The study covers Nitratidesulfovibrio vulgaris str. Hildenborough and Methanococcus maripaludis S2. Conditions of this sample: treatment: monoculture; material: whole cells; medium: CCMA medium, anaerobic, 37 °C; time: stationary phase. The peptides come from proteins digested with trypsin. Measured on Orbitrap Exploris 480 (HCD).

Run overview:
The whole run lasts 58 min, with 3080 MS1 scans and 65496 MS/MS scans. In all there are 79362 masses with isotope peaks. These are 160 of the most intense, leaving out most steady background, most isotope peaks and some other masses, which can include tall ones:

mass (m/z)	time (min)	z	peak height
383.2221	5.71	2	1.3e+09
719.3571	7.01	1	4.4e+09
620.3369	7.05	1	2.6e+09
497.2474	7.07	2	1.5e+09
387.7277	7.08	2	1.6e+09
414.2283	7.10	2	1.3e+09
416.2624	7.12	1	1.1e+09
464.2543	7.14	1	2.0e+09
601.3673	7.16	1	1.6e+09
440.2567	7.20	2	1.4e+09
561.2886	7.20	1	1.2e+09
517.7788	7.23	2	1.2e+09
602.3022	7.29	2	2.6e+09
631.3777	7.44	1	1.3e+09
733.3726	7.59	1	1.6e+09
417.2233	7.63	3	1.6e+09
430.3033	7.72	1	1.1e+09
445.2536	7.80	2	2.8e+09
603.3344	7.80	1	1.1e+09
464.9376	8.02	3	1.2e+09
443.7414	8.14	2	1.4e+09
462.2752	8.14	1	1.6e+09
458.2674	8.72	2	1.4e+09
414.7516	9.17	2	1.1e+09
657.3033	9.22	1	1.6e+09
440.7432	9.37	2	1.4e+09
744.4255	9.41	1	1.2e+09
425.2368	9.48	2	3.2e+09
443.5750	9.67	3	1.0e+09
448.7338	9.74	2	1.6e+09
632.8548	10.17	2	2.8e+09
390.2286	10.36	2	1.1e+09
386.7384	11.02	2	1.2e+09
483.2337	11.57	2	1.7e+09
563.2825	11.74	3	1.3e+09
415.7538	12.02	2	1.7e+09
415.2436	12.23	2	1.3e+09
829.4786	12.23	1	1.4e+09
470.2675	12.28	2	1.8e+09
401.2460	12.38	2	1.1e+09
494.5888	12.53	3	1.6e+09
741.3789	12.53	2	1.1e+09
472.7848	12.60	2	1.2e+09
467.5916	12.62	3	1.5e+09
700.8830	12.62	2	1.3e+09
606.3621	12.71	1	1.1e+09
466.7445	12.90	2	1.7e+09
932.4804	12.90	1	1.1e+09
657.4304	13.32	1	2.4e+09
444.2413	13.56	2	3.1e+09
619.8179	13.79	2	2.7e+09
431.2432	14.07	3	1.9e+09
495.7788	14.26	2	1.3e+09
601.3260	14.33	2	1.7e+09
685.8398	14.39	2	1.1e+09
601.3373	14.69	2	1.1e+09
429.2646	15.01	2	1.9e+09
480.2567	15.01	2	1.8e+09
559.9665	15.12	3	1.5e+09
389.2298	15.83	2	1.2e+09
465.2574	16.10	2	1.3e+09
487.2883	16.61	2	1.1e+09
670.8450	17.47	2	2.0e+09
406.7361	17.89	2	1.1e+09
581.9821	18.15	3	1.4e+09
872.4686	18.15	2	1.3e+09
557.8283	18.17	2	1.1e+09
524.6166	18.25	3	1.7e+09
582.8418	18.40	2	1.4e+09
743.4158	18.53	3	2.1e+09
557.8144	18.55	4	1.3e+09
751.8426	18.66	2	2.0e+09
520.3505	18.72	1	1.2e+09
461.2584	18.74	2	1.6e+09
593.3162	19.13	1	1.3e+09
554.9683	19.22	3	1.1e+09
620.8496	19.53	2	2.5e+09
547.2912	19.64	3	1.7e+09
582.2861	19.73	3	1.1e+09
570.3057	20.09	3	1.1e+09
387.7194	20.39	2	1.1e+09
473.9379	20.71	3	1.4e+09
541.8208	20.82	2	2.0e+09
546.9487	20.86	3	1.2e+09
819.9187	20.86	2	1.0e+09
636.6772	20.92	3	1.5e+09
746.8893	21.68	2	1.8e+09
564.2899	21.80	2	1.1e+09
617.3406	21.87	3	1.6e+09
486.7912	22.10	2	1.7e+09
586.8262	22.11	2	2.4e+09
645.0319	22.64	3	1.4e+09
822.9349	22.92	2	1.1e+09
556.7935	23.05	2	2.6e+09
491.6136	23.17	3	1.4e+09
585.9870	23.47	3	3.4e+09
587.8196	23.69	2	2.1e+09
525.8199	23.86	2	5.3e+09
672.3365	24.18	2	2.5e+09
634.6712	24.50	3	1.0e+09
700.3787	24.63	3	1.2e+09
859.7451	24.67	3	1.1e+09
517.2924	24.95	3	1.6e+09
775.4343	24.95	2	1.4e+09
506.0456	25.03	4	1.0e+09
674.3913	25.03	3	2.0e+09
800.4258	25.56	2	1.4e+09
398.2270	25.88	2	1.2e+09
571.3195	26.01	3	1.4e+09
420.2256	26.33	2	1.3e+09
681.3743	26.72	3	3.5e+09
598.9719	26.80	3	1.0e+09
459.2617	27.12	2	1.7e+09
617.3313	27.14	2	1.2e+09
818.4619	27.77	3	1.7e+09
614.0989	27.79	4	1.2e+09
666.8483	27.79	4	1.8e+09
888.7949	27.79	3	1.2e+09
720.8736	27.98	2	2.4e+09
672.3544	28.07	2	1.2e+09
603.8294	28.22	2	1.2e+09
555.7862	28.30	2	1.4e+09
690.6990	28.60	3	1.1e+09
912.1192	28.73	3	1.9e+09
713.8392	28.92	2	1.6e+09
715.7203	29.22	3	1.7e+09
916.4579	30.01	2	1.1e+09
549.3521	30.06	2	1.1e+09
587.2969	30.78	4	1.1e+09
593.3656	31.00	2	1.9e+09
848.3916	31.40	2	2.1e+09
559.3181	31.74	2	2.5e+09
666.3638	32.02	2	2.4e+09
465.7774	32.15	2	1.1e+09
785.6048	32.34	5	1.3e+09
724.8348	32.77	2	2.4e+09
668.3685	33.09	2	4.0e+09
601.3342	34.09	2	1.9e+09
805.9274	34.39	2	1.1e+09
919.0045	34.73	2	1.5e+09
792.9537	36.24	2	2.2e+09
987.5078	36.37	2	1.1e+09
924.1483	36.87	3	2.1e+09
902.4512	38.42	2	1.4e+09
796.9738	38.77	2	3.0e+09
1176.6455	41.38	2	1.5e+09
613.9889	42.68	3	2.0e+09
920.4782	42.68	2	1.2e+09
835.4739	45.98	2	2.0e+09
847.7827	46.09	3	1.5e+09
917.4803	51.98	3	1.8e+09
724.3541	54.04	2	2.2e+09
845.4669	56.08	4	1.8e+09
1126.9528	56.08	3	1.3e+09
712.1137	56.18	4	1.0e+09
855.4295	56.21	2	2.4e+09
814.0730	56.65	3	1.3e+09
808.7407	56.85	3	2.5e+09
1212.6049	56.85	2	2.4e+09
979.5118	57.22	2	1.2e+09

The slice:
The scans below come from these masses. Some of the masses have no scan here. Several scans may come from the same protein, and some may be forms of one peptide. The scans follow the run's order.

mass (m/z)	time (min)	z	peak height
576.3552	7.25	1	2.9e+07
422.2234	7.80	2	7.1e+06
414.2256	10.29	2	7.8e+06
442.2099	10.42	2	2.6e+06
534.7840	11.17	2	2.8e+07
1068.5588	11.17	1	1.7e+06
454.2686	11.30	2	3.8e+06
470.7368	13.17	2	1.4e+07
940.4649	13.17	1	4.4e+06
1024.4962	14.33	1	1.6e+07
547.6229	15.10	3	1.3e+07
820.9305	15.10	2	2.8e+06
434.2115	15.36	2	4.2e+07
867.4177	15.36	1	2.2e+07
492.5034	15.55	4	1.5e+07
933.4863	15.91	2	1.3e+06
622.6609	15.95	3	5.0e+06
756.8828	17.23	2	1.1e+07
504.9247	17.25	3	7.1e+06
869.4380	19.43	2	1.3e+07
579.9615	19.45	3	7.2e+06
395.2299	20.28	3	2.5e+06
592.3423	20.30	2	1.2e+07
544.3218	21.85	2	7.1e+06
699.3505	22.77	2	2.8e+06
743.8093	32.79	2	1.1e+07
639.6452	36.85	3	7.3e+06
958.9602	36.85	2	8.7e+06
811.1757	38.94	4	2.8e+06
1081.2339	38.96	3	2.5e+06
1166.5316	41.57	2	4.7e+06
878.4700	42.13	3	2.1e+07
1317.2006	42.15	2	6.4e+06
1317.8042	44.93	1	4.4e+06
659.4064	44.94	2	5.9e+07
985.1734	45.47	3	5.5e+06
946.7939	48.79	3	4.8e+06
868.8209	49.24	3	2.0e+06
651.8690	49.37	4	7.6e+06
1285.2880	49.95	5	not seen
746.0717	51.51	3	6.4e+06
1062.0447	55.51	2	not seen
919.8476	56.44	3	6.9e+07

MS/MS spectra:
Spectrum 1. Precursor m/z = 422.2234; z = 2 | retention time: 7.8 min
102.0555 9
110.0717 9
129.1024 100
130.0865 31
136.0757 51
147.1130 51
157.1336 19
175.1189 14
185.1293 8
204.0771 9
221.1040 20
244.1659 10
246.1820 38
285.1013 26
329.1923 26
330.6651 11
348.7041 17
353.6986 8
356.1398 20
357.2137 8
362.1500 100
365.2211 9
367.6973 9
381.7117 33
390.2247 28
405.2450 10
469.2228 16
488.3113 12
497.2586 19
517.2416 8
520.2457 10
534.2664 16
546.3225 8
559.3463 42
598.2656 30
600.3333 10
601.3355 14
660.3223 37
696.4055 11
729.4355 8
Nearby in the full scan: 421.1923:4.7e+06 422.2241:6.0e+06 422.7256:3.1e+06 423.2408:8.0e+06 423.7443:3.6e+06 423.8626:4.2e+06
Likeliest peptide: M(ox)HAIEVK
Chance of being right: 0.99
Source protein: ABC transporter ATP binding protein family member (MMP0167, Q6M0V1)
Annotated peaks: imm(E) at 102.06, imm(H) at 110.07, y1-H2O at 129.10, y1-NH3 at 130.09, y1 at 147.11, b2-CH4SO at 221.10, y2 at 246.18, b2 at 285.10, y6++ at 348.70, b3 at 356.14, y3-H2O at 357.21, prec-CH4SO++ at 390.22, b4 at 469.22, y4 at 488.31, b5-CH4SO at 534.27, y5 at 559.35, b5 at 598.27, y6 at 696.41

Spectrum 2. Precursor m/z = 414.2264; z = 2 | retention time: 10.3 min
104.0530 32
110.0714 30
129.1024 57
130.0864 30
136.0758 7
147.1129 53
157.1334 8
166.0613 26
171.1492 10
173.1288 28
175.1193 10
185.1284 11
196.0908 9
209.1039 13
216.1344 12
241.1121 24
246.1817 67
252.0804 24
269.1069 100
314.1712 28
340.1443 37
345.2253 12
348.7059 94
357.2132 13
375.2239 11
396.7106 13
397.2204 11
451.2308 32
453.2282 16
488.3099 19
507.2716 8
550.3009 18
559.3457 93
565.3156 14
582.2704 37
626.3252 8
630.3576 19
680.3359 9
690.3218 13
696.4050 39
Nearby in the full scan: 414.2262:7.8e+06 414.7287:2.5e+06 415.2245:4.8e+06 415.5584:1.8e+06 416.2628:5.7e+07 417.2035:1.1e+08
Relative to scan 1, this peptide measures about 15.99 Da lighter. Recurring here: that scan's y1, y2, y4, y5, y6 and y6++. Moved by the same mass: scan 1's b2 to 269.11, b3 to 340.14, b4 to 453.23, b5 to 582.27.
Likeliest peptide: MHAIEVK
Chance of being right: 0.99
Source protein: ABC transporter ATP binding protein family member (MMP0167, Q6M0V1)
Annotated peaks: imm(M) at 104.05, imm(H) at 110.07, y1-H2O at 129.10, y1-NH3 at 130.09, y1 at 147.11, int(AI-CO) at 157.13, int(AI) at 185.13, int(HA) at 209.10, a2 at 241.11, y2 at 246.18, b2 at 269.11, int(AIE) at 314.17, b3 at 340.14, y6++ at 348.71, y3-H2O at 357.21, y3 at 375.22, int(HAIE) at 451.23, b4 at 453.23, y4 at 488.31, y5 at 559.35, b5 at 582.27, y6 at 696.41

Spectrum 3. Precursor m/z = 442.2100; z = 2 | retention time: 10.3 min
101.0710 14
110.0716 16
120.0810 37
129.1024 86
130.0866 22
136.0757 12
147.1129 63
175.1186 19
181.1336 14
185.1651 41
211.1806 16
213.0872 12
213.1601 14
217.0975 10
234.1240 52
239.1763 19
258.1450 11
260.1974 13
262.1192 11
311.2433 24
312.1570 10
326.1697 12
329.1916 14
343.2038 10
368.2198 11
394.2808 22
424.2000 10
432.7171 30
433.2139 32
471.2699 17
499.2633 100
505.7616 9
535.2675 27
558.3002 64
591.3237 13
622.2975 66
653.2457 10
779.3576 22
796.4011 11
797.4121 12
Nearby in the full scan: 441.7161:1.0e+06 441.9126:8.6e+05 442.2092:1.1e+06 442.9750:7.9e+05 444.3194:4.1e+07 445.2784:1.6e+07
Likeliest peptide: NFSGGM(ox)VR
Chance of being right: 0.90
Source protein: ABC transporter ATP binding protein family member (MMP0167, Q6M0V1)
Annotated peaks: imm(F) at 120.08, y1 at 175.12, a2 at 234.12, b2 at 262.12, y5-CH4SO at 471.27, y5 at 535.27, y6-CH4SO at 558.30, y6 at 622.30

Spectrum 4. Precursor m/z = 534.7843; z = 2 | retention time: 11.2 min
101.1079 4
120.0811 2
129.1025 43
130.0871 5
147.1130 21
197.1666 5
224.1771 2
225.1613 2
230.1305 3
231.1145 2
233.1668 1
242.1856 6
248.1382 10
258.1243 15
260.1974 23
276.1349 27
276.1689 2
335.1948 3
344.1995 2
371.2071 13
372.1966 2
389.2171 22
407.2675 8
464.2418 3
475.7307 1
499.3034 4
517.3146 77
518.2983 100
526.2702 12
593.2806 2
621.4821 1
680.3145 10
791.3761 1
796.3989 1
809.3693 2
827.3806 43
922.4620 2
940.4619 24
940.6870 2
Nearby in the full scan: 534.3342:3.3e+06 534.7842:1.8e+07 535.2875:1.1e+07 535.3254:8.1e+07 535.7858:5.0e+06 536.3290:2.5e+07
Likeliest peptide: KLFSEESTK
Chance of being right: 0.99
Source protein: Signal recognition particle receptor FtsY (ftsY, Q6LZE6)
Annotated peaks: a1 at 101.11, imm(F) at 120.08, y1-H2O at 129.10, y1-NH3 at 130.09, y1 at 147.11, b2-H2O at 224.18, b2-NH3 at 225.16, b4-NH3++ at 230.13, b2 at 242.19, y3 at 335.19, y4 at 464.24, prec-NH3++ at 526.27, y5 at 593.28, y6 at 680.31, y7-H2O at 809.37, y7 at 827.38, b8 at 922.46, y8 at 940.46

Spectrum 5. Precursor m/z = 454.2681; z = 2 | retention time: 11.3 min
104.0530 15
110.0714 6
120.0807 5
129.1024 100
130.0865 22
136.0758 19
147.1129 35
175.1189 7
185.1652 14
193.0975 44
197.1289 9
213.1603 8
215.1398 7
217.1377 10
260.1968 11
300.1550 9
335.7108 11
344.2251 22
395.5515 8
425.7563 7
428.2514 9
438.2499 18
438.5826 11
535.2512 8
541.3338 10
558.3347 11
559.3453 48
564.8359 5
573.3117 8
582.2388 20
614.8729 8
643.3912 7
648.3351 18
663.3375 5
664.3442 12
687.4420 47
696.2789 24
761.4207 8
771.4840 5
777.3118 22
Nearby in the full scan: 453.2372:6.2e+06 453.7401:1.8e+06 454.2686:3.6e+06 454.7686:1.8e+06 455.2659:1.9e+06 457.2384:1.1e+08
Likeliest peptide: GYKGEILK
Chance of being right: 0.99
Source protein: ABC transporter ATP binding protein family member (MMP0167, Q6M0V1)
Annotated peaks: y1-H2O at 129.10, y1-NH3 at 130.09, imm(Y) at 136.08, y1 at 147.11, a2 at 193.10, y2 at 260.20, int(GEI) at 300.16, y6-NH3++ at 335.71, y6++ at 344.23, y7++ at 425.76, int(KGEI) at 428.25, b5 at 535.25, y5-H2O at 541.33, y5 at 559.35, b6 at 648.34, y6 at 687.44, b7 at 761.42

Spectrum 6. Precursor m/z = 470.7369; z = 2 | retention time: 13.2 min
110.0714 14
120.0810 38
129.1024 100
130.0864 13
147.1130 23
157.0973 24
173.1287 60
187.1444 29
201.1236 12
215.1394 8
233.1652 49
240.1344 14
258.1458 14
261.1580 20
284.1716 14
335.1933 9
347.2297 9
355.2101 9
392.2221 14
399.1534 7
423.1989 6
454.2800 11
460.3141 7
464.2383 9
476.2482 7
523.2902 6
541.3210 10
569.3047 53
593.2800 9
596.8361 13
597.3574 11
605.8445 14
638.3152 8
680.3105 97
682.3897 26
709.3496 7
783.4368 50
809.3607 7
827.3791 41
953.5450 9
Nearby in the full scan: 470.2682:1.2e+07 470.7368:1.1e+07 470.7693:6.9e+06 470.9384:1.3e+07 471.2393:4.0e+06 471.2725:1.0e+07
Against scan 4, the neutral mass is about 128.09 Da lighter. The peaks in common include that scan's y1, y3, y4, y5, y6 and y7.
Likeliest peptide: LFSEESTK
Chance of being right: 0.99
Source protein: Signal recognition particle receptor FtsY (ftsY, Q6LZE6)
Annotated peaks: imm(F) at 120.08, y1-H2O at 129.10, y1-NH3 at 130.09, y1 at 147.11, a2 at 233.17, b2 at 261.16, y3 at 335.19, y4 at 464.24, y5 at 593.28, y6 at 680.31, y7-H2O at 809.36, y7 at 827.38
Probably mixed in: GVTIDVAHK, 2+, precursor 470.27. Ions: b2 at 157.10, b3 at 258.15, y2 at 284.17, y3 at 355.21, y4 at 454.28, y5 at 569.30, y6 at 682.39, y7 at 783.44

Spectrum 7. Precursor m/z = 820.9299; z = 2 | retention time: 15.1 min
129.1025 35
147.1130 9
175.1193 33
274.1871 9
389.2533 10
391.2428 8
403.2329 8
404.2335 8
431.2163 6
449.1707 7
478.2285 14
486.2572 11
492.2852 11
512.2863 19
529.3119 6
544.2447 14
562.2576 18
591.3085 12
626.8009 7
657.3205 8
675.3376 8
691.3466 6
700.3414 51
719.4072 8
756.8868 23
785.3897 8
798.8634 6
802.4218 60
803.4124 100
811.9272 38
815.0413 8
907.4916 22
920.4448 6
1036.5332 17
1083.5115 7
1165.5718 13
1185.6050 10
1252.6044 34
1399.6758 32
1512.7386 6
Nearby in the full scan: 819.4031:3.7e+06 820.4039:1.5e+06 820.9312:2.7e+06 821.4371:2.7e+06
Compared with scan 4, the neutral mass is about 572.29 Da heavier. Shifted by that mass: scan 4's y1 to 719.41 (y6 here), y3 to 907.49 (y8 here), y4 to 1036.53 (y9 here), y5 to 1165.57 (y10 here), y6 to 1252.60 (y11 here).
Likeliest peptide: KLFSEESTKLSSER
Chance of being right: 0.99
Source protein: Signal recognition particle receptor FtsY (ftsY, Q6LZE6)
Annotated peaks: y1 at 175.12, b3 at 389.25, y4 at 478.23, y5 at 591.31, y11++ at 626.80, y12-H2O++ at 691.35, y12++ at 700.34, y6 at 719.41, y13++ at 756.89, y7-NH3 at 803.41, prec-H2O++ at 811.93, y8 at 907.49, y9 at 1036.53, y10 at 1165.57, y11 at 1252.60, y12 at 1399.68, y13 at 1512.74

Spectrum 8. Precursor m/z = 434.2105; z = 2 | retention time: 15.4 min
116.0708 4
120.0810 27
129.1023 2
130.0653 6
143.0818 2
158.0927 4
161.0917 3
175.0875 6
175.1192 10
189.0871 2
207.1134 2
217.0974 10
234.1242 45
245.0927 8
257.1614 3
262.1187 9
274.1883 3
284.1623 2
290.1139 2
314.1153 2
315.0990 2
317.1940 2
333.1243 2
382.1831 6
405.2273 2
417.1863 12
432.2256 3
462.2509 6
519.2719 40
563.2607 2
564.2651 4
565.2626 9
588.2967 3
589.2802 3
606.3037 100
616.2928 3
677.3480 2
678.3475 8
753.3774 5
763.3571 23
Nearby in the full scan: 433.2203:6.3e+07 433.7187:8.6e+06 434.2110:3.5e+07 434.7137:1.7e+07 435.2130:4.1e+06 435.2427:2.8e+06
Against scan 3, this peptide measures about 16.00 Da lighter. Shared peaks include scan 3's b2 and y1. Moved by the same mass: scan 3's y5 to 519.27, y6 to 606.30.
Likeliest peptide: NFSGGMVR
Chance of being right: 0.99
Source protein: ABC transporter ATP binding protein family member (MMP0167, Q6M0V1)
Annotated peaks: imm(F) at 120.08, y1-NH3 at 158.09, y1 at 175.12, a2 at 234.12, b2-NH3 at 245.09, y2-NH3 at 257.16, b2 at 262.12, y2 at 274.19, int(SGGM) at 333.12, y3 at 405.23, y4 at 462.25, y5 at 519.27, y6-H2O at 588.30, y6-NH3 at 589.28, y6 at 606.30, y7 at 753.38

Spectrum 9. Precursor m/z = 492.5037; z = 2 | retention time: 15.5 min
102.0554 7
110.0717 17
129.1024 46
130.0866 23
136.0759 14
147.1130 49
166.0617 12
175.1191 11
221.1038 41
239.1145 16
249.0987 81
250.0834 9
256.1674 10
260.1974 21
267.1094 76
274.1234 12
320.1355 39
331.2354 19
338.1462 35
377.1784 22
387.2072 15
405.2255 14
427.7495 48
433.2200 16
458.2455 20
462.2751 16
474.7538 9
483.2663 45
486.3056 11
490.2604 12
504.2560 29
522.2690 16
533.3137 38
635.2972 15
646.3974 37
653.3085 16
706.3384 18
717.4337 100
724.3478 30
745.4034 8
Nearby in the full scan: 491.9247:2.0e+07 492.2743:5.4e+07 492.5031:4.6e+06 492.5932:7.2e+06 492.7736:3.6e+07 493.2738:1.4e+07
Likeliest peptide: unknown

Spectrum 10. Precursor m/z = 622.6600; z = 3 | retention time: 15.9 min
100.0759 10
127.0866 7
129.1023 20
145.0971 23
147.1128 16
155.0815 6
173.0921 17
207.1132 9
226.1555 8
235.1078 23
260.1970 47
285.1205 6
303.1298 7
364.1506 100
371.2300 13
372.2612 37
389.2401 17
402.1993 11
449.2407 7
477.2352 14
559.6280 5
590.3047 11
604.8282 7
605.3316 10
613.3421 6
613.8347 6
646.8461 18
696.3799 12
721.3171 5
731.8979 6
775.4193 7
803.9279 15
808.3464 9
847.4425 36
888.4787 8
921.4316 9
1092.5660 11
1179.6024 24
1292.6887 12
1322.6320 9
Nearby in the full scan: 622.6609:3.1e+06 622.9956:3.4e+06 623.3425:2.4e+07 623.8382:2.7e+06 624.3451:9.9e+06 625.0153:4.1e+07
Likeliest peptide: ATSGSAVISGFDASKDPKK
Chance of being right: 0.99
Source protein: ABC transporter ATP binding protein family member (MMP0167, Q6M0V1)
Annotated peaks: y1-H2O at 129.10, a2 at 145.10, y1 at 147.11, b2-H2O at 155.08, b2 at 173.09, int(PK) at 226.16, int(SGSA) at 303.13, int(SAVI) at 371.23, y3 at 372.26, int(DASK) at 402.20, y11++ at 590.30, y12++ at 646.85, y13++ at 696.38, y14++ at 731.90, y15++ at 775.42, y16++ at 803.93, y17++ at 847.44, y8 at 888.48, y10 at 1092.57, y11 at 1179.60, y12 at 1292.69

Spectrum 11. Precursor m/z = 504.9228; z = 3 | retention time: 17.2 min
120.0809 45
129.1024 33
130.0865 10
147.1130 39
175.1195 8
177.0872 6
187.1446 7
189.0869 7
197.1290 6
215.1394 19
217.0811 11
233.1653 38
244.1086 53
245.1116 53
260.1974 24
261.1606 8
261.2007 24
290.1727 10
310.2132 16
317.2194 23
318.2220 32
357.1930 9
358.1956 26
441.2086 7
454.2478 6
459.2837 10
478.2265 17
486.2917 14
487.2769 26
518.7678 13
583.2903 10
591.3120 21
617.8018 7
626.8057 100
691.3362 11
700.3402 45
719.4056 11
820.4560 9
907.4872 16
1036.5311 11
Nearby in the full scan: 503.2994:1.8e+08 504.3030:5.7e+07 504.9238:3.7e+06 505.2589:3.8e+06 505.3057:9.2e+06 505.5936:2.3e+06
Against scan 7, this peptide measures about 128.10 Da lighter. Shared peaks include that scan's y1, y4, y5, y6, y8, y9, y11++ and y12++. Moved by the same mass: that scan's b3 to 261.16 (b2 here).
Likeliest peptide: LFSEESTKLSSER
Chance of being right: 0.99
Source protein: Signal recognition particle receptor FtsY (ftsY, Q6LZE6)
Annotated peaks: imm(F) at 120.08, y1 at 175.12, int(ST) at 189.09, int(SE) at 217.08, a2 at 233.17, b2 at 261.16, y8++ at 454.25, y4 at 478.23, y9++ at 518.77, y10++ at 583.29, y5 at 591.31, y11-H2O++ at 617.80, y11++ at 626.81, y12-H2O++ at 691.34, y12++ at 700.34, y6 at 719.41, y7 at 820.46, y8 at 907.49, y9 at 1036.53

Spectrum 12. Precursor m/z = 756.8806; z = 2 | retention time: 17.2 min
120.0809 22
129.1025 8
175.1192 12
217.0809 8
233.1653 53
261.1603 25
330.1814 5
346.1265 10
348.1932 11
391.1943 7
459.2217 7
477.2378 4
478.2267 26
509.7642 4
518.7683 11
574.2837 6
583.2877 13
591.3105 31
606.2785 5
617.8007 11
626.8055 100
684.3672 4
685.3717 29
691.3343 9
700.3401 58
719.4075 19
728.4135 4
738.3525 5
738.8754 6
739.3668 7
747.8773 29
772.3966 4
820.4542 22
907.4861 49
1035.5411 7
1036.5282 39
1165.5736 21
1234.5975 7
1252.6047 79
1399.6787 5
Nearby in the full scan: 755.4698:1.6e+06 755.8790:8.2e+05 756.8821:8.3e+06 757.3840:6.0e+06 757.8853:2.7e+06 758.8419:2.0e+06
Same neutral mass as scan 11, in a different charge state and at about the same time. Shared peaks include that scan's y6, y7, y8, y9, y9++, y10++, y11++ and y12++.
Likeliest peptide: LFSEESTKLSSER
Chance of being right: 0.99
Source protein: Signal recognition particle receptor FtsY (ftsY, Q6LZE6)
Annotated peaks: imm(F) at 120.08, y1 at 175.12, int(SE) at 217.08, a2 at 233.17, b2 at 261.16, b3-H2O at 330.18, int(SEE) at 346.13, b3 at 348.19, y3 at 391.19, b4-H2O at 459.22, b4 at 477.24, y4 at 478.23, b9-NH3++ at 509.76, y9++ at 518.77, y5-NH3 at 574.28, y10++ at 583.29, y5 at 591.31, b5 at 606.28, y11-H2O++ at 617.80, y11++ at 626.81, y12-H2O++ at 691.33, y12++ at 700.34, y6 at 719.41, prec-H2O++ at 747.88, y7 at 820.45, y8 at 907.49, b9 at 1035.54, y9 at 1036.53, y10 at 1165.57, y11-H2O at 1234.60, y11 at 1252.60, y12 at 1399.68

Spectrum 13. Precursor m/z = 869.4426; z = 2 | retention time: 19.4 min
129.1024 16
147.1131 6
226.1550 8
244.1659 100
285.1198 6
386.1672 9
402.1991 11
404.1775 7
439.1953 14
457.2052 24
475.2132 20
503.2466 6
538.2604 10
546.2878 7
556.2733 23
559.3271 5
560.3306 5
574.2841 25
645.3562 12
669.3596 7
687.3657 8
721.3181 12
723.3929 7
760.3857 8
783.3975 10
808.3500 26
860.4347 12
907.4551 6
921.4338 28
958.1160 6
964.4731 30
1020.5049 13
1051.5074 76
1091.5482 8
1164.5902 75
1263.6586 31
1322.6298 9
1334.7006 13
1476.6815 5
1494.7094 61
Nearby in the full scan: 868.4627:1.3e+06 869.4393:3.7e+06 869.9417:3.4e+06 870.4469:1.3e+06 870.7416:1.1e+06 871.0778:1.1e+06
Relative to scan 10, this peptide measures about 128.09 Da lighter. The peaks in common include that scan's y1. Shifted by that mass: scan 10's y3 to 244.17 (y2 here), y8 to 760.39 (y7 here), y10 to 964.47 (y9 here), y11 to 1051.51 (y10 here), y12 to 1164.59 (y11 here).
Likeliest peptide: ATSGSAVISGFDASKDPK
Chance of being right: 0.99
Source protein: ABC transporter ATP binding protein family member (MMP0167, Q6M0V1)
Annotated peaks: y1-H2O at 129.10, y1 at 147.11, y2-H2O at 226.16, y2 at 244.17, b5-H2O at 386.17, int(DASK) at 402.20, b5 at 404.18, b6-H2O at 457.21, b6 at 475.21, a7 at 546.29, b7-H2O at 556.27, b7 at 574.28, y6 at 645.36, b8-H2O at 669.36, b8 at 687.37, y7 at 760.39, y16++ at 783.40, prec-H2O++ at 860.43, y8 at 907.46, y9 at 964.47, y10 at 1051.51, y11 at 1164.59, y12 at 1263.66, y13 at 1334.70, b16 at 1494.71

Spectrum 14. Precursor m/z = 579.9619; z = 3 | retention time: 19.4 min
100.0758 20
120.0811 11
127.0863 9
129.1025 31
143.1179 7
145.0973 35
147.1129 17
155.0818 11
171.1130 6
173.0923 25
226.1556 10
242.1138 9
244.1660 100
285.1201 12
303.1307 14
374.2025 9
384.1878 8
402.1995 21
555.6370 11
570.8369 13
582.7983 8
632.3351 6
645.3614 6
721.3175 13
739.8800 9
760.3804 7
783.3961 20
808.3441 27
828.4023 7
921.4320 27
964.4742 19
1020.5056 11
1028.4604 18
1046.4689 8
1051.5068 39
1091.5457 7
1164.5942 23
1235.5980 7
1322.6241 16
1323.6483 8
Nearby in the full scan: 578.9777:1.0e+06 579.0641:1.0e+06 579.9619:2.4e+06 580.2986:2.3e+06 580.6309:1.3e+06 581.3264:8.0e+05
Same neutral mass as scan 13, in a different charge state and at about the same time. Recurring here: that scan's y1, y2, y6, y7, y9, y10, y11 and y16++.
Likeliest peptide: ATSGSAVISGFDASKDPK
Chance of being right: 0.99
Source protein: ABC transporter ATP binding protein family member (MMP0167, Q6M0V1)
Annotated peaks: imm(F) at 120.08, y1-H2O at 129.10, int(AV-CO) at 143.12, a2 at 145.10, y1 at 147.11, b2-H2O at 155.08, int(AV) at 171.11, b2 at 173.09, y2-H2O at 226.16, b3-H2O at 242.11, y2 at 244.17, int(SGSA) at 303.13, int(DASK) at 402.20, y11++ at 582.80, y12++ at 632.34, y6 at 645.36, y15++ at 739.88, y7 at 760.38, y16++ at 783.40, y9 at 964.47, y10 at 1051.51, y11 at 1164.59

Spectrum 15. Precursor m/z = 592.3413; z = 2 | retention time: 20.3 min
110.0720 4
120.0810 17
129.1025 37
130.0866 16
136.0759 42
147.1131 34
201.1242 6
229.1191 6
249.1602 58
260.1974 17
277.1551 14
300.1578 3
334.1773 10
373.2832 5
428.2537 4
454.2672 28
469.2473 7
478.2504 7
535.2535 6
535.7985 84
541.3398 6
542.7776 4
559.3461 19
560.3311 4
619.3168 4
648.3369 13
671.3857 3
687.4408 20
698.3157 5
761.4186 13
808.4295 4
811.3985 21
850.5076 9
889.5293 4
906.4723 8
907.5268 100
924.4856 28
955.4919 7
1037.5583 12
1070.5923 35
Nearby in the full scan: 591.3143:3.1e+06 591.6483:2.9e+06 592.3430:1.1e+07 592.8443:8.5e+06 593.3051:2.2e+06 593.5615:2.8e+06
Relative to scan 5, the neutral mass is about 276.15 Da heavier. Recurring here: scan 5's y1, y2, y5 and y6. Shifted by that mass: that scan's b5 to 811.40 (b7 here), b6 to 924.49 (b8 here).
Likeliest peptide: IYGYKGEILK
Chance of being right: 0.99
Source protein: ABC transporter ATP binding protein family member (MMP0167, Q6M0V1)
Annotated peaks: y1-H2O at 129.10, y1-NH3 at 130.09, imm(Y) at 136.08, y1 at 147.11, a2 at 249.16, y2 at 260.20, b2 at 277.16, int(GEI) at 300.16, b3 at 334.18, y3 at 373.28, int(KGEI) at 428.25, y8++ at 454.27, y9++ at 535.80, y5-H2O at 541.34, y5 at 559.35, y6 at 687.44, b7 at 811.40, y7 at 850.51, b8-H2O at 906.47, y8 at 907.53, b8 at 924.49, y9 at 1070.59

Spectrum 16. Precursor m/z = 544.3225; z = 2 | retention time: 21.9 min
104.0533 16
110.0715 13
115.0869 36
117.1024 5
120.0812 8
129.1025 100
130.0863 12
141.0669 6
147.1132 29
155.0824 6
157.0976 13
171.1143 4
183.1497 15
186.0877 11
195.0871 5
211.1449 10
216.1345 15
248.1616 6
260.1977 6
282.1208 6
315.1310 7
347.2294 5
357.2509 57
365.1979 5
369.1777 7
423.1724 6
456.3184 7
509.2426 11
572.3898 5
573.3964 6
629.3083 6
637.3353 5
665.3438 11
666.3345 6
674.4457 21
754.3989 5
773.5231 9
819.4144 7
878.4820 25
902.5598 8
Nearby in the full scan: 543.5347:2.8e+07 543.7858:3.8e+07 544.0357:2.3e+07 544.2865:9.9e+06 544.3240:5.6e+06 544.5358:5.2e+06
Likeliest peptide: ANEVTIIVTK
Chance of being right: 0.99
Source protein: Probable minor pilin MMP0600 (MMP0600, Q6LZM4)
Annotated peaks: y1-H2O at 129.10, y1-NH3 at 130.09, y1 at 147.11, b2 at 186.09, y2 at 248.16, b3 at 315.13, y3 at 347.23, y5 at 573.40, y6 at 674.45, y8 at 902.56

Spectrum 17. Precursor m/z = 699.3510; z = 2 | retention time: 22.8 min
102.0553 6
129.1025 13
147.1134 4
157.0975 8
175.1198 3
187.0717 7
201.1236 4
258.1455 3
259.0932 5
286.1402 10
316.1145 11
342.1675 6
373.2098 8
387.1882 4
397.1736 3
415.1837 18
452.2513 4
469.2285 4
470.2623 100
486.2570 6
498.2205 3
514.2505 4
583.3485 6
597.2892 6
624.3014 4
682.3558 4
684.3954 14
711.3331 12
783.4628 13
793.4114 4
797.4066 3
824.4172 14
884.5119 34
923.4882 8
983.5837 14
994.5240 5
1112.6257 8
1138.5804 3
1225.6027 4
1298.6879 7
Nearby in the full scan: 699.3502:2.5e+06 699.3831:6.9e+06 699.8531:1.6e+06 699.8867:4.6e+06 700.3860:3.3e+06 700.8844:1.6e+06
Compared with scan 14, this peptide measures about 340.18 Da lighter. The peaks in common include scan 14's y1. Moved by the same mass: that scan's y9 to 624.30 (y6 here), y10 to 711.33 (y7 here), y11 to 824.42 (y8 here).
Likeliest peptide: ATSGSAVISGFDASK
Chance of being right: 0.90
Source protein: ABC transporter ATP binding protein family member (MMP0167, Q6M0V1)
Annotated peaks: y1-H2O at 129.10, y1 at 147.11, y6 at 624.30, y7 at 711.33, y8 at 824.42, y9 at 923.49, y10 at 994.52, y12 at 1138.58, y13 at 1225.60
Probably mixed in: VGEEVTVTIPPEK, 2+, precursor 699.38. Ions: b2 at 157.10, b3 at 286.14, y3 at 373.21, b4 at 415.18, y4 at 470.26, b5 at 514.25, y5 at 583.35, y6 at 684.40, y7 at 783.46, y8 at 884.51, y9 at 983.58, y10 at 1112.63, y12 at 1298.69

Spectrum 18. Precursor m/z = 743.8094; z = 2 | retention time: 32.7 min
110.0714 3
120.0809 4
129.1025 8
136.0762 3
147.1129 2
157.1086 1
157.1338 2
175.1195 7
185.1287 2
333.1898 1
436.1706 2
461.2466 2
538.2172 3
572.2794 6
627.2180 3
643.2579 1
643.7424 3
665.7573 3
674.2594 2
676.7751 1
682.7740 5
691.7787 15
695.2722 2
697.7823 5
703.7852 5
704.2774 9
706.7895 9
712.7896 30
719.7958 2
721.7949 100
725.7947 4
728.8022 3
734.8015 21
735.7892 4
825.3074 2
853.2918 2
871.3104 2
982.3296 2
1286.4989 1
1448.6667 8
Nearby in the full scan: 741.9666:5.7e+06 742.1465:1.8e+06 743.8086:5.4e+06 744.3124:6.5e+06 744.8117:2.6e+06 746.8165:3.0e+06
Likeliest peptide: not identified

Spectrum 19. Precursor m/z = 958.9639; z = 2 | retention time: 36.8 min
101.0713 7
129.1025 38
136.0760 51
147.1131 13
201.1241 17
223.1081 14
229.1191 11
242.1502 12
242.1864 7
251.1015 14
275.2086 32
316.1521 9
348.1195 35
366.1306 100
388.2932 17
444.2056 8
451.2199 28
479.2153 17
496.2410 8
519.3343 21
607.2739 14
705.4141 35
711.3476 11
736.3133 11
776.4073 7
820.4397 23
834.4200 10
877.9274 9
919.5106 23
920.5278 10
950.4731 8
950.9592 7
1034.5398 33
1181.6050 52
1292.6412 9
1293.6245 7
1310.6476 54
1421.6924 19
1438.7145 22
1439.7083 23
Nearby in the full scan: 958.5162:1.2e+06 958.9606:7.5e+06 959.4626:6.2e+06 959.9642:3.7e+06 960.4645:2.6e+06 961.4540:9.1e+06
Likeliest peptide: YSDLQEFDVDWMIKK
Chance of being right: 0.99
Source protein: Signal recognition particle receptor FtsY (ftsY, Q6LZE6)
Annotated peaks: imm(Q) at 101.07, y1-H2O at 129.10, imm(Y) at 136.08, y1 at 147.11, int(DL-CO) at 201.12, a2 at 223.11, int(DL) at 229.12, int(LQ) at 242.15, int(IK) at 242.19, b2 at 251.10, y2 at 275.21, int(SDL) at 316.15, b3-H2O at 348.12, b3 at 366.13, y3 at 388.29, a4 at 451.22, b4 at 479.22, y4 at 519.33, b5 at 607.27, y5 at 705.41, y11-NH3++ at 711.35, b6 at 736.31, y12++ at 776.41, y6 at 820.44, y7 at 919.51, y8 at 1034.54, y9 at 1181.61, y10-H2O at 1292.64, y10-NH3 at 1293.62, y10 at 1310.65, y11-NH3 at 1421.69, y11 at 1438.71, y11 isotope at 1439.71

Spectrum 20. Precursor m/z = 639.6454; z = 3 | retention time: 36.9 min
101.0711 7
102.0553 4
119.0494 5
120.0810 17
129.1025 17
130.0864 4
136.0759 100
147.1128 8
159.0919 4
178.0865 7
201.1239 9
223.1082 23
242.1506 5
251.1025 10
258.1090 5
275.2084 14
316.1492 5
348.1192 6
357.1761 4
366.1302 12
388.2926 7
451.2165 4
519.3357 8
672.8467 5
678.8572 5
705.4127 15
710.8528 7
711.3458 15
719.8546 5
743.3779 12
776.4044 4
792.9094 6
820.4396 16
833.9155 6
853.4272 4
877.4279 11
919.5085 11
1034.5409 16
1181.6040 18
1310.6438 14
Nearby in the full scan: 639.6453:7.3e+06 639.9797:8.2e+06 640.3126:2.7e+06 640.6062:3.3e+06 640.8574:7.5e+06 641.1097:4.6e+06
Same neutral mass as scan 19, at another charge and at about the same time. Shared peaks include scan 19's y4, y5, y6, y7, y8, y9, y10 and y12++.
Likeliest peptide: YSDLQEFDVDWMIKK
Chance of being right: 0.99
Source protein: Signal recognition particle receptor FtsY (ftsY, Q6LZE6)
Annotated peaks: imm(Q) at 101.07, imm(E) at 102.06, imm(F) at 120.08, y1-H2O at 129.10, y1-NH3 at 130.09, imm(Y) at 136.08, y1 at 147.11, imm(W) at 159.09, a2 at 223.11, int(LQ) at 242.15, b2 at 251.10, int(QE) at 258.11, y2 at 275.21, int(SDL) at 316.15, b3-H2O at 348.12, int(DLQ) at 357.18, b3 at 366.13, y3 at 388.29, y4 at 519.34, y5 at 705.41, y11-H2O++ at 710.85, y11-NH3++ at 711.35, y11++ at 719.85, y12++ at 776.40, y6 at 820.44, y13++ at 833.92, y14++ at 877.43, y7 at 919.51, y8 at 1034.54, y9 at 1181.60, y10 at 1310.64

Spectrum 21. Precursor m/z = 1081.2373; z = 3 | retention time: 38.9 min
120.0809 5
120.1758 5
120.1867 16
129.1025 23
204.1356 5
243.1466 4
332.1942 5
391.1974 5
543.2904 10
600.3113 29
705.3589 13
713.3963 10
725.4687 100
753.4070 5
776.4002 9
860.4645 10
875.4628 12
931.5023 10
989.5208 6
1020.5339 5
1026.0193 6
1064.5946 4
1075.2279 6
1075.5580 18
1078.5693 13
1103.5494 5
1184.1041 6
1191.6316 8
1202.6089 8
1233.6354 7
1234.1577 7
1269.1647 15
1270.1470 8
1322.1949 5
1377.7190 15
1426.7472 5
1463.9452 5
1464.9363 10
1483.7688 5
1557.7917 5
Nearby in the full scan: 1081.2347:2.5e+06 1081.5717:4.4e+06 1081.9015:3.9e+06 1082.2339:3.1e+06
Likeliest peptide: KFDTNVAVNNVSFSVNKGEIFAFLGPNGAGK
Chance of being right: 0.90
Source protein: ABC transporter ATP binding protein family member (MMP0167, Q6M0V1)
Annotated peaks: imm(F) at 120.08, y1-H2O at 129.10, y2 at 204.14, int(NK) at 243.15, y4 at 332.19, b3 at 391.20, y6 at 543.29, y7 at 600.31, b6 at 705.36, y8 at 713.40, y15++ at 753.41, b7 at 776.40, y9 at 860.46, b8 at 875.46, y10 at 931.50, y20++ at 1020.53, b19++ at 1026.02, prec-H2O+++ at 1075.23, prec-NH3+++ at 1075.56, y11 at 1078.57, b10 at 1103.55, y23++ at 1184.10, b11 at 1202.61, y24++ at 1233.64, y25++ at 1269.16, y14 at 1377.72, y29++ at 1483.77

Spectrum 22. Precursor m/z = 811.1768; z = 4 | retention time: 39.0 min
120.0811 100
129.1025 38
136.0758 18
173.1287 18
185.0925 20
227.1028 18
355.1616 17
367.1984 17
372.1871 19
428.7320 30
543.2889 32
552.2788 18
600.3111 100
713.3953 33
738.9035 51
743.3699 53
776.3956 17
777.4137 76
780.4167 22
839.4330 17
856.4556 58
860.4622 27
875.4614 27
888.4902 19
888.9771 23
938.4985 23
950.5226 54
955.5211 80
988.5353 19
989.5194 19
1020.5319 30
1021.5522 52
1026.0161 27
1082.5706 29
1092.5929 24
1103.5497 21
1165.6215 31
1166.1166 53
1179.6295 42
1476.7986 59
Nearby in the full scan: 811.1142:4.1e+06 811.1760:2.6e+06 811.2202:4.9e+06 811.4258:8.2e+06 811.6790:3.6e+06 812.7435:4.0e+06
Same neutral mass as scan 21, at another charge and at about the same time. The peaks in common include scan 21's b8, b10, b19++, y6, y7, y8, y9 and y20++.
Likeliest peptide: KFDTNVAVNNVSFSVNKGEIFAFLGPNGAGK
Chance of being right: 0.90
Source protein: ABC transporter ATP binding protein family member (MMP0167, Q6M0V1)
Annotated peaks: imm(F) at 120.08, y1-H2O at 129.10, y6 at 543.29, b10++ at 552.28, y7 at 600.31, y8 at 713.40, b7 at 776.40, y9 at 860.46, b8 at 875.46, y20++ at 1020.53, b19++ at 1026.02, b10 at 1103.55
Probably mixed in: NGKTDLNLVPSISAAGIEEVYLK, 3+, precursor 811.10. Ions: b7 at 743.37, y6 at 780.42, b8 at 856.46, y8 at 950.52, b9 at 955.52, y9 at 1021.55, y10 at 1092.59, y11 at 1179.63, y14 at 1476.80

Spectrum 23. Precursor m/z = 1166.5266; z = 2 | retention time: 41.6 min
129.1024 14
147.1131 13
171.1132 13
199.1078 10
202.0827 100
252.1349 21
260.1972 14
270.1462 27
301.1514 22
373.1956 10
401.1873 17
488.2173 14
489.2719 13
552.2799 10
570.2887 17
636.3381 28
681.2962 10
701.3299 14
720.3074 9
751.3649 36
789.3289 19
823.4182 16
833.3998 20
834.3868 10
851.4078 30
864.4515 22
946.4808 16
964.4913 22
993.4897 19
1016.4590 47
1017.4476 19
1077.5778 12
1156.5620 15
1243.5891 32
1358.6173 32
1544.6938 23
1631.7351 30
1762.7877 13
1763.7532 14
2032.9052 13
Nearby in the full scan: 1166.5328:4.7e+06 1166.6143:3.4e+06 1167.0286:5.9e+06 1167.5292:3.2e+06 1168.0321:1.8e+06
Likeliest peptide: SNVPTAMSWDSYEIDFNDIK
Chance of being right: 0.99
Source protein: Probable minor pilin MMP0600 (MMP0600, Q6LZM4)
Annotated peaks: y1-H2O at 129.10, y1 at 147.11, int(PT-CO) at 171.11, int(PT) at 199.11, b2 at 202.08, int(PTA-H2O) at 252.13, y2 at 260.20, int(PTA) at 270.15, b3 at 301.15, int(PTAM) at 401.19, int(PTAMS) at 488.22, y4 at 489.27, b6-H2O at 552.28, b6 at 570.29, y5 at 636.34, b7 at 701.33, y6 at 751.36, y7 at 864.45, y8 at 993.49, y17++ at 1016.46, y9 at 1156.56, y10 at 1243.59, y11 at 1358.62, y12 at 1544.69, y13 at 1631.74, y14 at 1762.79

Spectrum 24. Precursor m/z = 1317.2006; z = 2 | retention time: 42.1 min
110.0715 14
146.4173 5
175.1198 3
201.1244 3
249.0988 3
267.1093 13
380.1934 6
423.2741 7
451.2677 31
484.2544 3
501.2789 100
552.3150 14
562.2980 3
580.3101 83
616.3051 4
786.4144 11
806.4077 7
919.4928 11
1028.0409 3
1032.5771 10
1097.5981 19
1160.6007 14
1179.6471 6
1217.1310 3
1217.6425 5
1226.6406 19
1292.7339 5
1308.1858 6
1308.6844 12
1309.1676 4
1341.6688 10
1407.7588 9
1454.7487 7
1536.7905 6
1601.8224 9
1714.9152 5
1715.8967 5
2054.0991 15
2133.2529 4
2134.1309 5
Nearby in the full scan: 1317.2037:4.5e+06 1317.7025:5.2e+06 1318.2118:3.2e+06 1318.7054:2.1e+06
Likeliest peptide: SLIHEPEILFLDEPTIGLDPQTR
Chance of being right: 0.99
Source protein: ABC transporter ATP binding protein family member (MMP0167, Q6M0V1)
Annotated peaks: imm(H) at 110.07, y1 at 175.12, b2 at 201.12, int(HE-H2O) at 249.10, int(HE) at 267.11, int(IHE) at 380.19, a4 at 423.27, b4 at 451.27, y4-NH3 at 484.25, y4 at 501.28, a5 at 552.32, b5-H2O at 562.30, b5 at 580.31, y5 at 616.31, y7 at 786.41, b7 at 806.41, b8 at 919.49, b9 at 1032.58, y10 at 1097.60, y20++ at 1160.60, b10 at 1179.65, y21++ at 1217.13, y21++ isotope at 1217.64, y11 at 1226.64, b11 at 1292.73, prec-H2O++ at 1308.19, prec-NH3++ at 1308.68, y12 at 1341.67, b12 at 1407.76, y13 at 1454.75, b13 at 1536.79, y14 at 1601.82, y15 at 1714.92, y18 at 2054.10

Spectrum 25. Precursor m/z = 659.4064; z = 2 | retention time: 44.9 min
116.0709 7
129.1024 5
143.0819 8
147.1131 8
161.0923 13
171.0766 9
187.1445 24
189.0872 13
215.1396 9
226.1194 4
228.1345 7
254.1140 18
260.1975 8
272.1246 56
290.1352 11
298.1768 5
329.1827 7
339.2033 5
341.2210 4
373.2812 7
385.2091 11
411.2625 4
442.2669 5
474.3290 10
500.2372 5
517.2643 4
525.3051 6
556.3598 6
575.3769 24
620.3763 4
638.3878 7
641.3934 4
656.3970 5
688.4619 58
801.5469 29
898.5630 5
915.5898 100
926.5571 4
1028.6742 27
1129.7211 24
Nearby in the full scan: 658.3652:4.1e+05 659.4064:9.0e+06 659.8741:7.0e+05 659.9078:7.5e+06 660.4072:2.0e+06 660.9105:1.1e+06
Likeliest peptide: STTINILTTLLK
Chance of being right: 0.99
Source protein: ABC transporter ATP binding protein family member (MMP0167, Q6M0V1)
Annotated peaks: y1-H2O at 129.10, y1 at 147.11, a2 at 161.09, b2-H2O at 171.08, int(TI-CO) at 187.14, b2 at 189.09, int(TI) at 215.14, int(IN) at 228.13, y2 at 260.20, b3-H2O at 272.12, b3 at 290.14, int(TIN) at 329.18, int(INI) at 341.22, y3 at 373.28, b4-H2O at 385.21, int(TINI) at 442.27, y4 at 474.33, b5-NH3 at 500.24, b5 at 517.26, y10-H2O++ at 556.36, y5 at 575.38, y6 at 688.46, y7 at 801.55, y8-NH3 at 898.56, y8 at 915.59, y9 at 1028.67, y10 at 1129.72

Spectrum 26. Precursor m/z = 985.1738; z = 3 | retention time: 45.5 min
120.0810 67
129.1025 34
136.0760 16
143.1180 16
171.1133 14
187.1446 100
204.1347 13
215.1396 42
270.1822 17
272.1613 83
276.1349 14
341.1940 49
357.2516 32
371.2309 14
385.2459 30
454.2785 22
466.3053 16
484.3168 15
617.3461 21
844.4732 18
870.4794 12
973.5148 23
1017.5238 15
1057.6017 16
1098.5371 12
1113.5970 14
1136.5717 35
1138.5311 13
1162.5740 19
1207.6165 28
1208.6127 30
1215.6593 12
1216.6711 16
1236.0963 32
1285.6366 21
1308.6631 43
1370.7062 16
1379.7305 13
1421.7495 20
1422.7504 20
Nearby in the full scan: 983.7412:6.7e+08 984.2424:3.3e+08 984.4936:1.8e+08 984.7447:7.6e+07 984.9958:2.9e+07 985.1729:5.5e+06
Likeliest peptide: TIGIVFQDSTLDNQLTAYENLYIHGK
Chance of being right: 0.99
Source protein: ABC transporter ATP binding protein family member (MMP0167, Q6M0V1)
Annotated peaks: imm(F) at 120.08, y1-H2O at 129.10, imm(Y) at 136.08, int(IG-CO) at 143.12, int(IG) at 171.11, a2 at 187.14, y2 at 204.13, b2 at 215.14, int(GIV) at 270.18, b3 at 272.16, int(FQ) at 276.13, y3 at 341.19, a4 at 357.25, b4 at 385.25, y4 at 454.28, b5-H2O at 466.31, b5 at 484.32, y5 at 617.35, y7 at 844.47, y8 at 973.51, y9 at 1136.57, y10 at 1207.62, y10 isotope at 1208.61, y11 at 1308.66, y12 at 1421.75, y12 isotope at 1422.75

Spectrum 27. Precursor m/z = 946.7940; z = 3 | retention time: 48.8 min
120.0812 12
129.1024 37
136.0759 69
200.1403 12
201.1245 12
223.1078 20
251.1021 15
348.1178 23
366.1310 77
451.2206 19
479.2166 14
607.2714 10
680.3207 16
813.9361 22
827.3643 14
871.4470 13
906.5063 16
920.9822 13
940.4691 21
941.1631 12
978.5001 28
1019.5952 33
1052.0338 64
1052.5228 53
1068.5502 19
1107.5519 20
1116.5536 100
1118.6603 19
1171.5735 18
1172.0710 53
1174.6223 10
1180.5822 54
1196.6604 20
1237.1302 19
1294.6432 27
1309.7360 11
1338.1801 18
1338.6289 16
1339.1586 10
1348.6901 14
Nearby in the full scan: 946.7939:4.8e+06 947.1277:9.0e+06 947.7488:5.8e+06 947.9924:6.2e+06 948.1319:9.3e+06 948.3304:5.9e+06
Relative to scan 20, the neutral mass is about 921.45 Da heavier. Recurring here: that scan's b2 and b3. Shifted by that mass, divided by the ion's charge: scan 20's y1 to 1068.55 (y9 here), y2 to 1196.66 (y10 here), y3 to 1309.74 (y11 here), y11++ to 1180.58 (y19++ here), y12++ to 1237.13 (y20++ here).
Likeliest peptide: YSDLQEFDVDWMIKKLFSEESTK
Chance of being right: 0.99
Source protein: Signal recognition particle receptor FtsY (ftsY, Q6LZE6)
Annotated peaks: imm(F) at 120.08, y1-H2O at 129.10, imm(Y) at 136.08, a2 at 223.11, b2 at 251.10, b3-H2O at 348.12, b3 at 366.13, a4 at 451.22, b4 at 479.22, b5 at 607.27, y6 at 680.32, y13++ at 813.94, y14++ at 871.45, y15++ at 920.98, y8 at 940.47, y16++ at 978.50, y17++ at 1052.03, y9 at 1068.55, y18-H2O++ at 1107.55, y18++ at 1116.55, y19-H2O++ at 1171.57, y19-NH3++ at 1172.07, y19++ at 1180.58, y10 at 1196.66, y20++ at 1237.13, y21++ at 1294.64, y11 at 1309.74

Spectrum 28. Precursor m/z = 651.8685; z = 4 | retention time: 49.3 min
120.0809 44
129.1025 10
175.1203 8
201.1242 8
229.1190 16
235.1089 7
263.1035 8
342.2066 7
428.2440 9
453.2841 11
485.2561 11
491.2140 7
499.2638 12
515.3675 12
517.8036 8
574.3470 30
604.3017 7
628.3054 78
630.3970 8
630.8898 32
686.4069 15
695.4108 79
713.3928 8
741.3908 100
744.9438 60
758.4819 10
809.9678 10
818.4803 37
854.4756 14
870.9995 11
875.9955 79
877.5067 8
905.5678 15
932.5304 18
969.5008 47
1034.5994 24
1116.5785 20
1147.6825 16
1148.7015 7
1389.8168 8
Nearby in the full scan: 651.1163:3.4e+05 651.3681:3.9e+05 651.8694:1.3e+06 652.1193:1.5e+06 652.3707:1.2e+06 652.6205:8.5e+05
Likeliest peptide: NRIDELLDFVELLEFKDKIVR
Chance of being right: 0.99
Source protein: ABC transporter ATP binding protein family member (MMP0167, Q6M0V1)
Annotated peaks: imm(F) at 120.08, y1 at 175.12, int(ID-CO) at 201.12, int(ID) at 229.12, int(DF-CO) at 235.11, int(DF) at 263.10, y7++ at 453.28, b8++ at 485.26, int(DFVE) at 491.21, b4 at 499.26, y4 at 515.37, y8++ at 517.80, y9++ at 574.35, b5 at 628.31, y5 at 630.40, y10++ at 630.89, y11-H2O++ at 686.41, y11++ at 695.41, a6 at 713.39, b6 at 741.39, y12++ at 744.94, y6 at 758.48, y13-NH3++ at 809.97, y13++ at 818.48, b7 at 854.48, y14++ at 876.00, y7 at 905.57, y15++ at 932.53, b8 at 969.50, y8 at 1034.60, b9 at 1116.58, y9 at 1147.68, y11 at 1389.82

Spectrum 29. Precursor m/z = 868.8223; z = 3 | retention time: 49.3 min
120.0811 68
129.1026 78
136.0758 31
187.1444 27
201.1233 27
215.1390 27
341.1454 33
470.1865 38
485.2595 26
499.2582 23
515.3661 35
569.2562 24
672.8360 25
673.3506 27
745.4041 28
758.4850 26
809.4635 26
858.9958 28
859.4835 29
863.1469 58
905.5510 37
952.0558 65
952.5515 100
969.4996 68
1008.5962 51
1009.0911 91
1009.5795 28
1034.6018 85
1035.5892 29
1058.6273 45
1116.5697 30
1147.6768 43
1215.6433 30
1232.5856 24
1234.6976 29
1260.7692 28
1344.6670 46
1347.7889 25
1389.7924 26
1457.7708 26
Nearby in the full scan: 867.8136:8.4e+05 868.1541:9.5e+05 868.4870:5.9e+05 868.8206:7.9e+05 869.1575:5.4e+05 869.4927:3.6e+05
Same neutral mass as scan 28, at another charge and at about the same time. Shared peaks include that scan's b8++, b9, y4, y6, y7, y8, y9 and y11.
Likeliest peptide: NRIDELLDFVELLEFKDKIVR
Chance of being right: 0.99
Source protein: ABC transporter ATP binding protein family member (MMP0167, Q6M0V1)
Annotated peaks: imm(F) at 120.08, b8++ at 485.26, b4 at 499.26, y4 at 515.37, b11++ at 672.84, y6 at 758.49, y13-H2O++ at 809.46, prec-NH3+++ at 863.15, y7 at 905.55, b8 at 969.50, y8 at 1034.60, b9 at 1116.57, y9 at 1147.68, b10 at 1215.64, y10 at 1260.77, b11 at 1344.67, y11 at 1389.79, b12 at 1457.77

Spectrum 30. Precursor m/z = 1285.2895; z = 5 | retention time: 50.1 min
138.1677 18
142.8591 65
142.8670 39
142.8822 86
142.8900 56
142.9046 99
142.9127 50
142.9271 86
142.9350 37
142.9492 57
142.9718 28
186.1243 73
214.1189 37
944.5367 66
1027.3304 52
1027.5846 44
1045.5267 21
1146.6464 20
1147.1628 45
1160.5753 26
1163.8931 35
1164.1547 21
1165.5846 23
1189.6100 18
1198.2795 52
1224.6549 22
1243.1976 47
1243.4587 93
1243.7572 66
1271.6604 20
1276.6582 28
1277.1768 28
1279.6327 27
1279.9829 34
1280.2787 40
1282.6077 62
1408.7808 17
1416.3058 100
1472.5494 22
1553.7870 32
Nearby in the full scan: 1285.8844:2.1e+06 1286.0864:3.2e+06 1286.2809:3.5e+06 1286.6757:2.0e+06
Likeliest peptide: no confident match

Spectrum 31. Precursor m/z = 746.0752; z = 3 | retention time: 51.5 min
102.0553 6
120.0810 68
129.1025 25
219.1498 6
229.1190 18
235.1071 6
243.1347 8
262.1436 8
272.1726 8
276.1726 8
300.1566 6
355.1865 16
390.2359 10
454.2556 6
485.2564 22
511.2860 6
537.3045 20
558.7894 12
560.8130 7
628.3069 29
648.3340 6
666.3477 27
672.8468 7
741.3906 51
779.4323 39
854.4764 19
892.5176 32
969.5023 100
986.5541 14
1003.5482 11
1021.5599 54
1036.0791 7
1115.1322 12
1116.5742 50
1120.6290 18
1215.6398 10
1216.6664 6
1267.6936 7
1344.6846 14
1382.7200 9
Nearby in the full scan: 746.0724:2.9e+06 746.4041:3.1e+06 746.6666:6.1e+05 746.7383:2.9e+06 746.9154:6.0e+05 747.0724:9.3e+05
Against scan 28, this peptide measures about 368.24 Da lighter. Shared peaks include scan 28's b5, b6, b7, b8, b8++ and b9. Shifted by that mass, divided by the ion's charge: that scan's y6 to 390.24 (y3 here), y8 to 666.35 (y5 here), y9 to 779.43 (y6 here), y11 to 1021.56 (y8 here), y11++ to 511.29 (y8++ here).
Likeliest peptide: NRIDELLDFVELLEFKDK
Chance of being right: 0.90
Source protein: ABC transporter ATP binding protein family member (MMP0167, Q6M0V1)
Annotated peaks: imm(E) at 102.06, imm(F) at 120.08, y1-H2O at 129.10, int(ID) at 229.12, int(EL) at 243.13, y2 at 262.14, int(FK) at 276.17, y3 at 390.24, b8++ at 485.26, y8++ at 511.29, y4 at 537.30, b9++ at 558.79, y9++ at 560.81, b5 at 628.31, y5-H2O at 648.33, y5 at 666.35, b11++ at 672.85, b6 at 741.39, y6 at 779.43, b7 at 854.48, y7 at 892.52, b8 at 969.50, y8-H2O at 1003.55, y8 at 1021.56, b9 at 1116.57, y9 at 1120.63, b10 at 1215.64, y10 at 1267.69, b11 at 1344.68, y11 at 1382.72

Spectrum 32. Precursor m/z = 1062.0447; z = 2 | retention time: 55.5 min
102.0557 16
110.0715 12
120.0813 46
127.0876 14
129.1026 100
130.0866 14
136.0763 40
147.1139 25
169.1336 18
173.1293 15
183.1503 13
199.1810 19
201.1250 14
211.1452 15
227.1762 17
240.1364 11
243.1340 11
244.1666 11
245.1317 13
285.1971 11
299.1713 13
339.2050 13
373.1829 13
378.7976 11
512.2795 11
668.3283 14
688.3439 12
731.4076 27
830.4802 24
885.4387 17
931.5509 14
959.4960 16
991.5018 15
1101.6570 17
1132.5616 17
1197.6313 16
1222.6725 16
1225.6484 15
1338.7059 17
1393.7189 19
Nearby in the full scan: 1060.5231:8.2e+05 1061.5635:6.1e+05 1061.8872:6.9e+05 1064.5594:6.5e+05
Likeliest peptide: unidentified

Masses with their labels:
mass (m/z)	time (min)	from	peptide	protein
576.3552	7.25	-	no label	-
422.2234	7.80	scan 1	M(ox)HAIEVK	ABC transporter ATP binding protein family member (Q6M0V1)
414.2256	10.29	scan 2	MHAIEVK	ABC transporter ATP binding protein family member (Q6M0V1)
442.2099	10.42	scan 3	NFSGGM(ox)VR	ABC transporter ATP binding protein family member (Q6M0V1)
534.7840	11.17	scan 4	KLFSEESTK	ftsY
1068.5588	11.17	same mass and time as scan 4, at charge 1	KLFSEESTK	ftsY
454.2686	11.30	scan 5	GYKGEILK	ABC transporter ATP binding protein family member (Q6M0V1)
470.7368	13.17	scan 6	LFSEESTK	ftsY
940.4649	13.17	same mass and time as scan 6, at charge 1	LFSEESTK	ftsY
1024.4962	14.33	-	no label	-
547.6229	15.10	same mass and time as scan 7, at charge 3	KLFSEESTKLSSER	ftsY
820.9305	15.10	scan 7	KLFSEESTKLSSER	ftsY
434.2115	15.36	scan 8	NFSGGMVR	ABC transporter ATP binding protein family member (Q6M0V1)
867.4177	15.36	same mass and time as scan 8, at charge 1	NFSGGMVR	ABC transporter ATP binding protein family member (Q6M0V1)
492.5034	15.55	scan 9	no label	-
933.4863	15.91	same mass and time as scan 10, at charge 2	ATSGSAVISGFDASKDPKK	ABC transporter ATP binding protein family member (Q6M0V1)
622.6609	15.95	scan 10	ATSGSAVISGFDASKDPKK	ABC transporter ATP binding protein family member (Q6M0V1)
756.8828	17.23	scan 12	LFSEESTKLSSER	ftsY
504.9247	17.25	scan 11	LFSEESTKLSSER	ftsY
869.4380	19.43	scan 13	ATSGSAVISGFDASKDPK	ABC transporter ATP binding protein family member (Q6M0V1)
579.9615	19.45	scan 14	ATSGSAVISGFDASKDPK	ABC transporter ATP binding protein family member (Q6M0V1)
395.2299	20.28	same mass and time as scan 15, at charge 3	IYGYKGEILK	ABC transporter ATP binding protein family member (Q6M0V1)
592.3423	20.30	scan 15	IYGYKGEILK	ABC transporter ATP binding protein family member (Q6M0V1)
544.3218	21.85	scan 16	ANEVTIIVTK	MMP0600
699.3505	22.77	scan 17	ATSGSAVISGFDASK	ABC transporter ATP binding protein family member (Q6M0V1)
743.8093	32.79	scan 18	no label	-
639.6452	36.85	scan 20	YSDLQEFDVDWMIKK	ftsY
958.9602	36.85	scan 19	YSDLQEFDVDWMIKK	ftsY
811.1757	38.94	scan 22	KFDTNVAVNNVSFSVNKGEIFAFLGPNGAGK	ABC transporter ATP binding protein family member (Q6M0V1)
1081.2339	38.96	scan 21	KFDTNVAVNNVSFSVNKGEIFAFLGPNGAGK	ABC transporter ATP binding protein family member (Q6M0V1)
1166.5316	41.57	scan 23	SNVPTAMSWDSYEIDFNDIK	MMP0600
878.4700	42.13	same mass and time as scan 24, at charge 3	SLIHEPEILFLDEPTIGLDPQTR	ABC transporter ATP binding protein family member (Q6M0V1)
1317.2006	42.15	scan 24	SLIHEPEILFLDEPTIGLDPQTR	ABC transporter ATP binding protein family member (Q6M0V1)
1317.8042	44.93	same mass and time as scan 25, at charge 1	STTINILTTLLK	ABC transporter ATP binding protein family member (Q6M0V1)
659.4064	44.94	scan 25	STTINILTTLLK	ABC transporter ATP binding protein family member (Q6M0V1)
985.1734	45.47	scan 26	TIGIVFQDSTLDNQLTAYENLYIHGK	ABC transporter ATP binding protein family member (Q6M0V1)
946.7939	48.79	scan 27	YSDLQEFDVDWMIKKLFSEESTK	ftsY
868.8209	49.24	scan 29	NRIDELLDFVELLEFKDKIVR	ABC transporter ATP binding protein family member (Q6M0V1)
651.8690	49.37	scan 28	NRIDELLDFVELLEFKDKIVR	ABC transporter ATP binding protein family member (Q6M0V1)
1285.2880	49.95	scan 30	no label	-
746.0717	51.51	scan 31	NRIDELLDFVELLEFKDK	ABC transporter ATP binding protein family member (Q6M0V1)
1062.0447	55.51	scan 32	no label	-
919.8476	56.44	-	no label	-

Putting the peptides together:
- Scans 1, 2, 3, 5, 8, 10, 13, 14, 15, 17, 21, 22, 24, 25, 26, 28, 29 and 31: 13 peptides of ABC transporter ATP binding protein family member (MMP0167, Q6M0V1). These scans cover residues 1-7, 12-73, 77-141 and 148-170 of its 322 residues.
- Scans 4, 6, 7, 11, 12, 19, 20 and 27: 6 peptides of Signal recognition particle receptor FtsY (ftsY, Q6LZE6). These scans cover residues 354-381 of its 383 residues.
- Scans 16 and 23: 2 peptides of Probable minor pilin MMP0600 (MMP0600, Q6LZM4). These scans cover residues 136-155 and 191-200 of its 227 residues.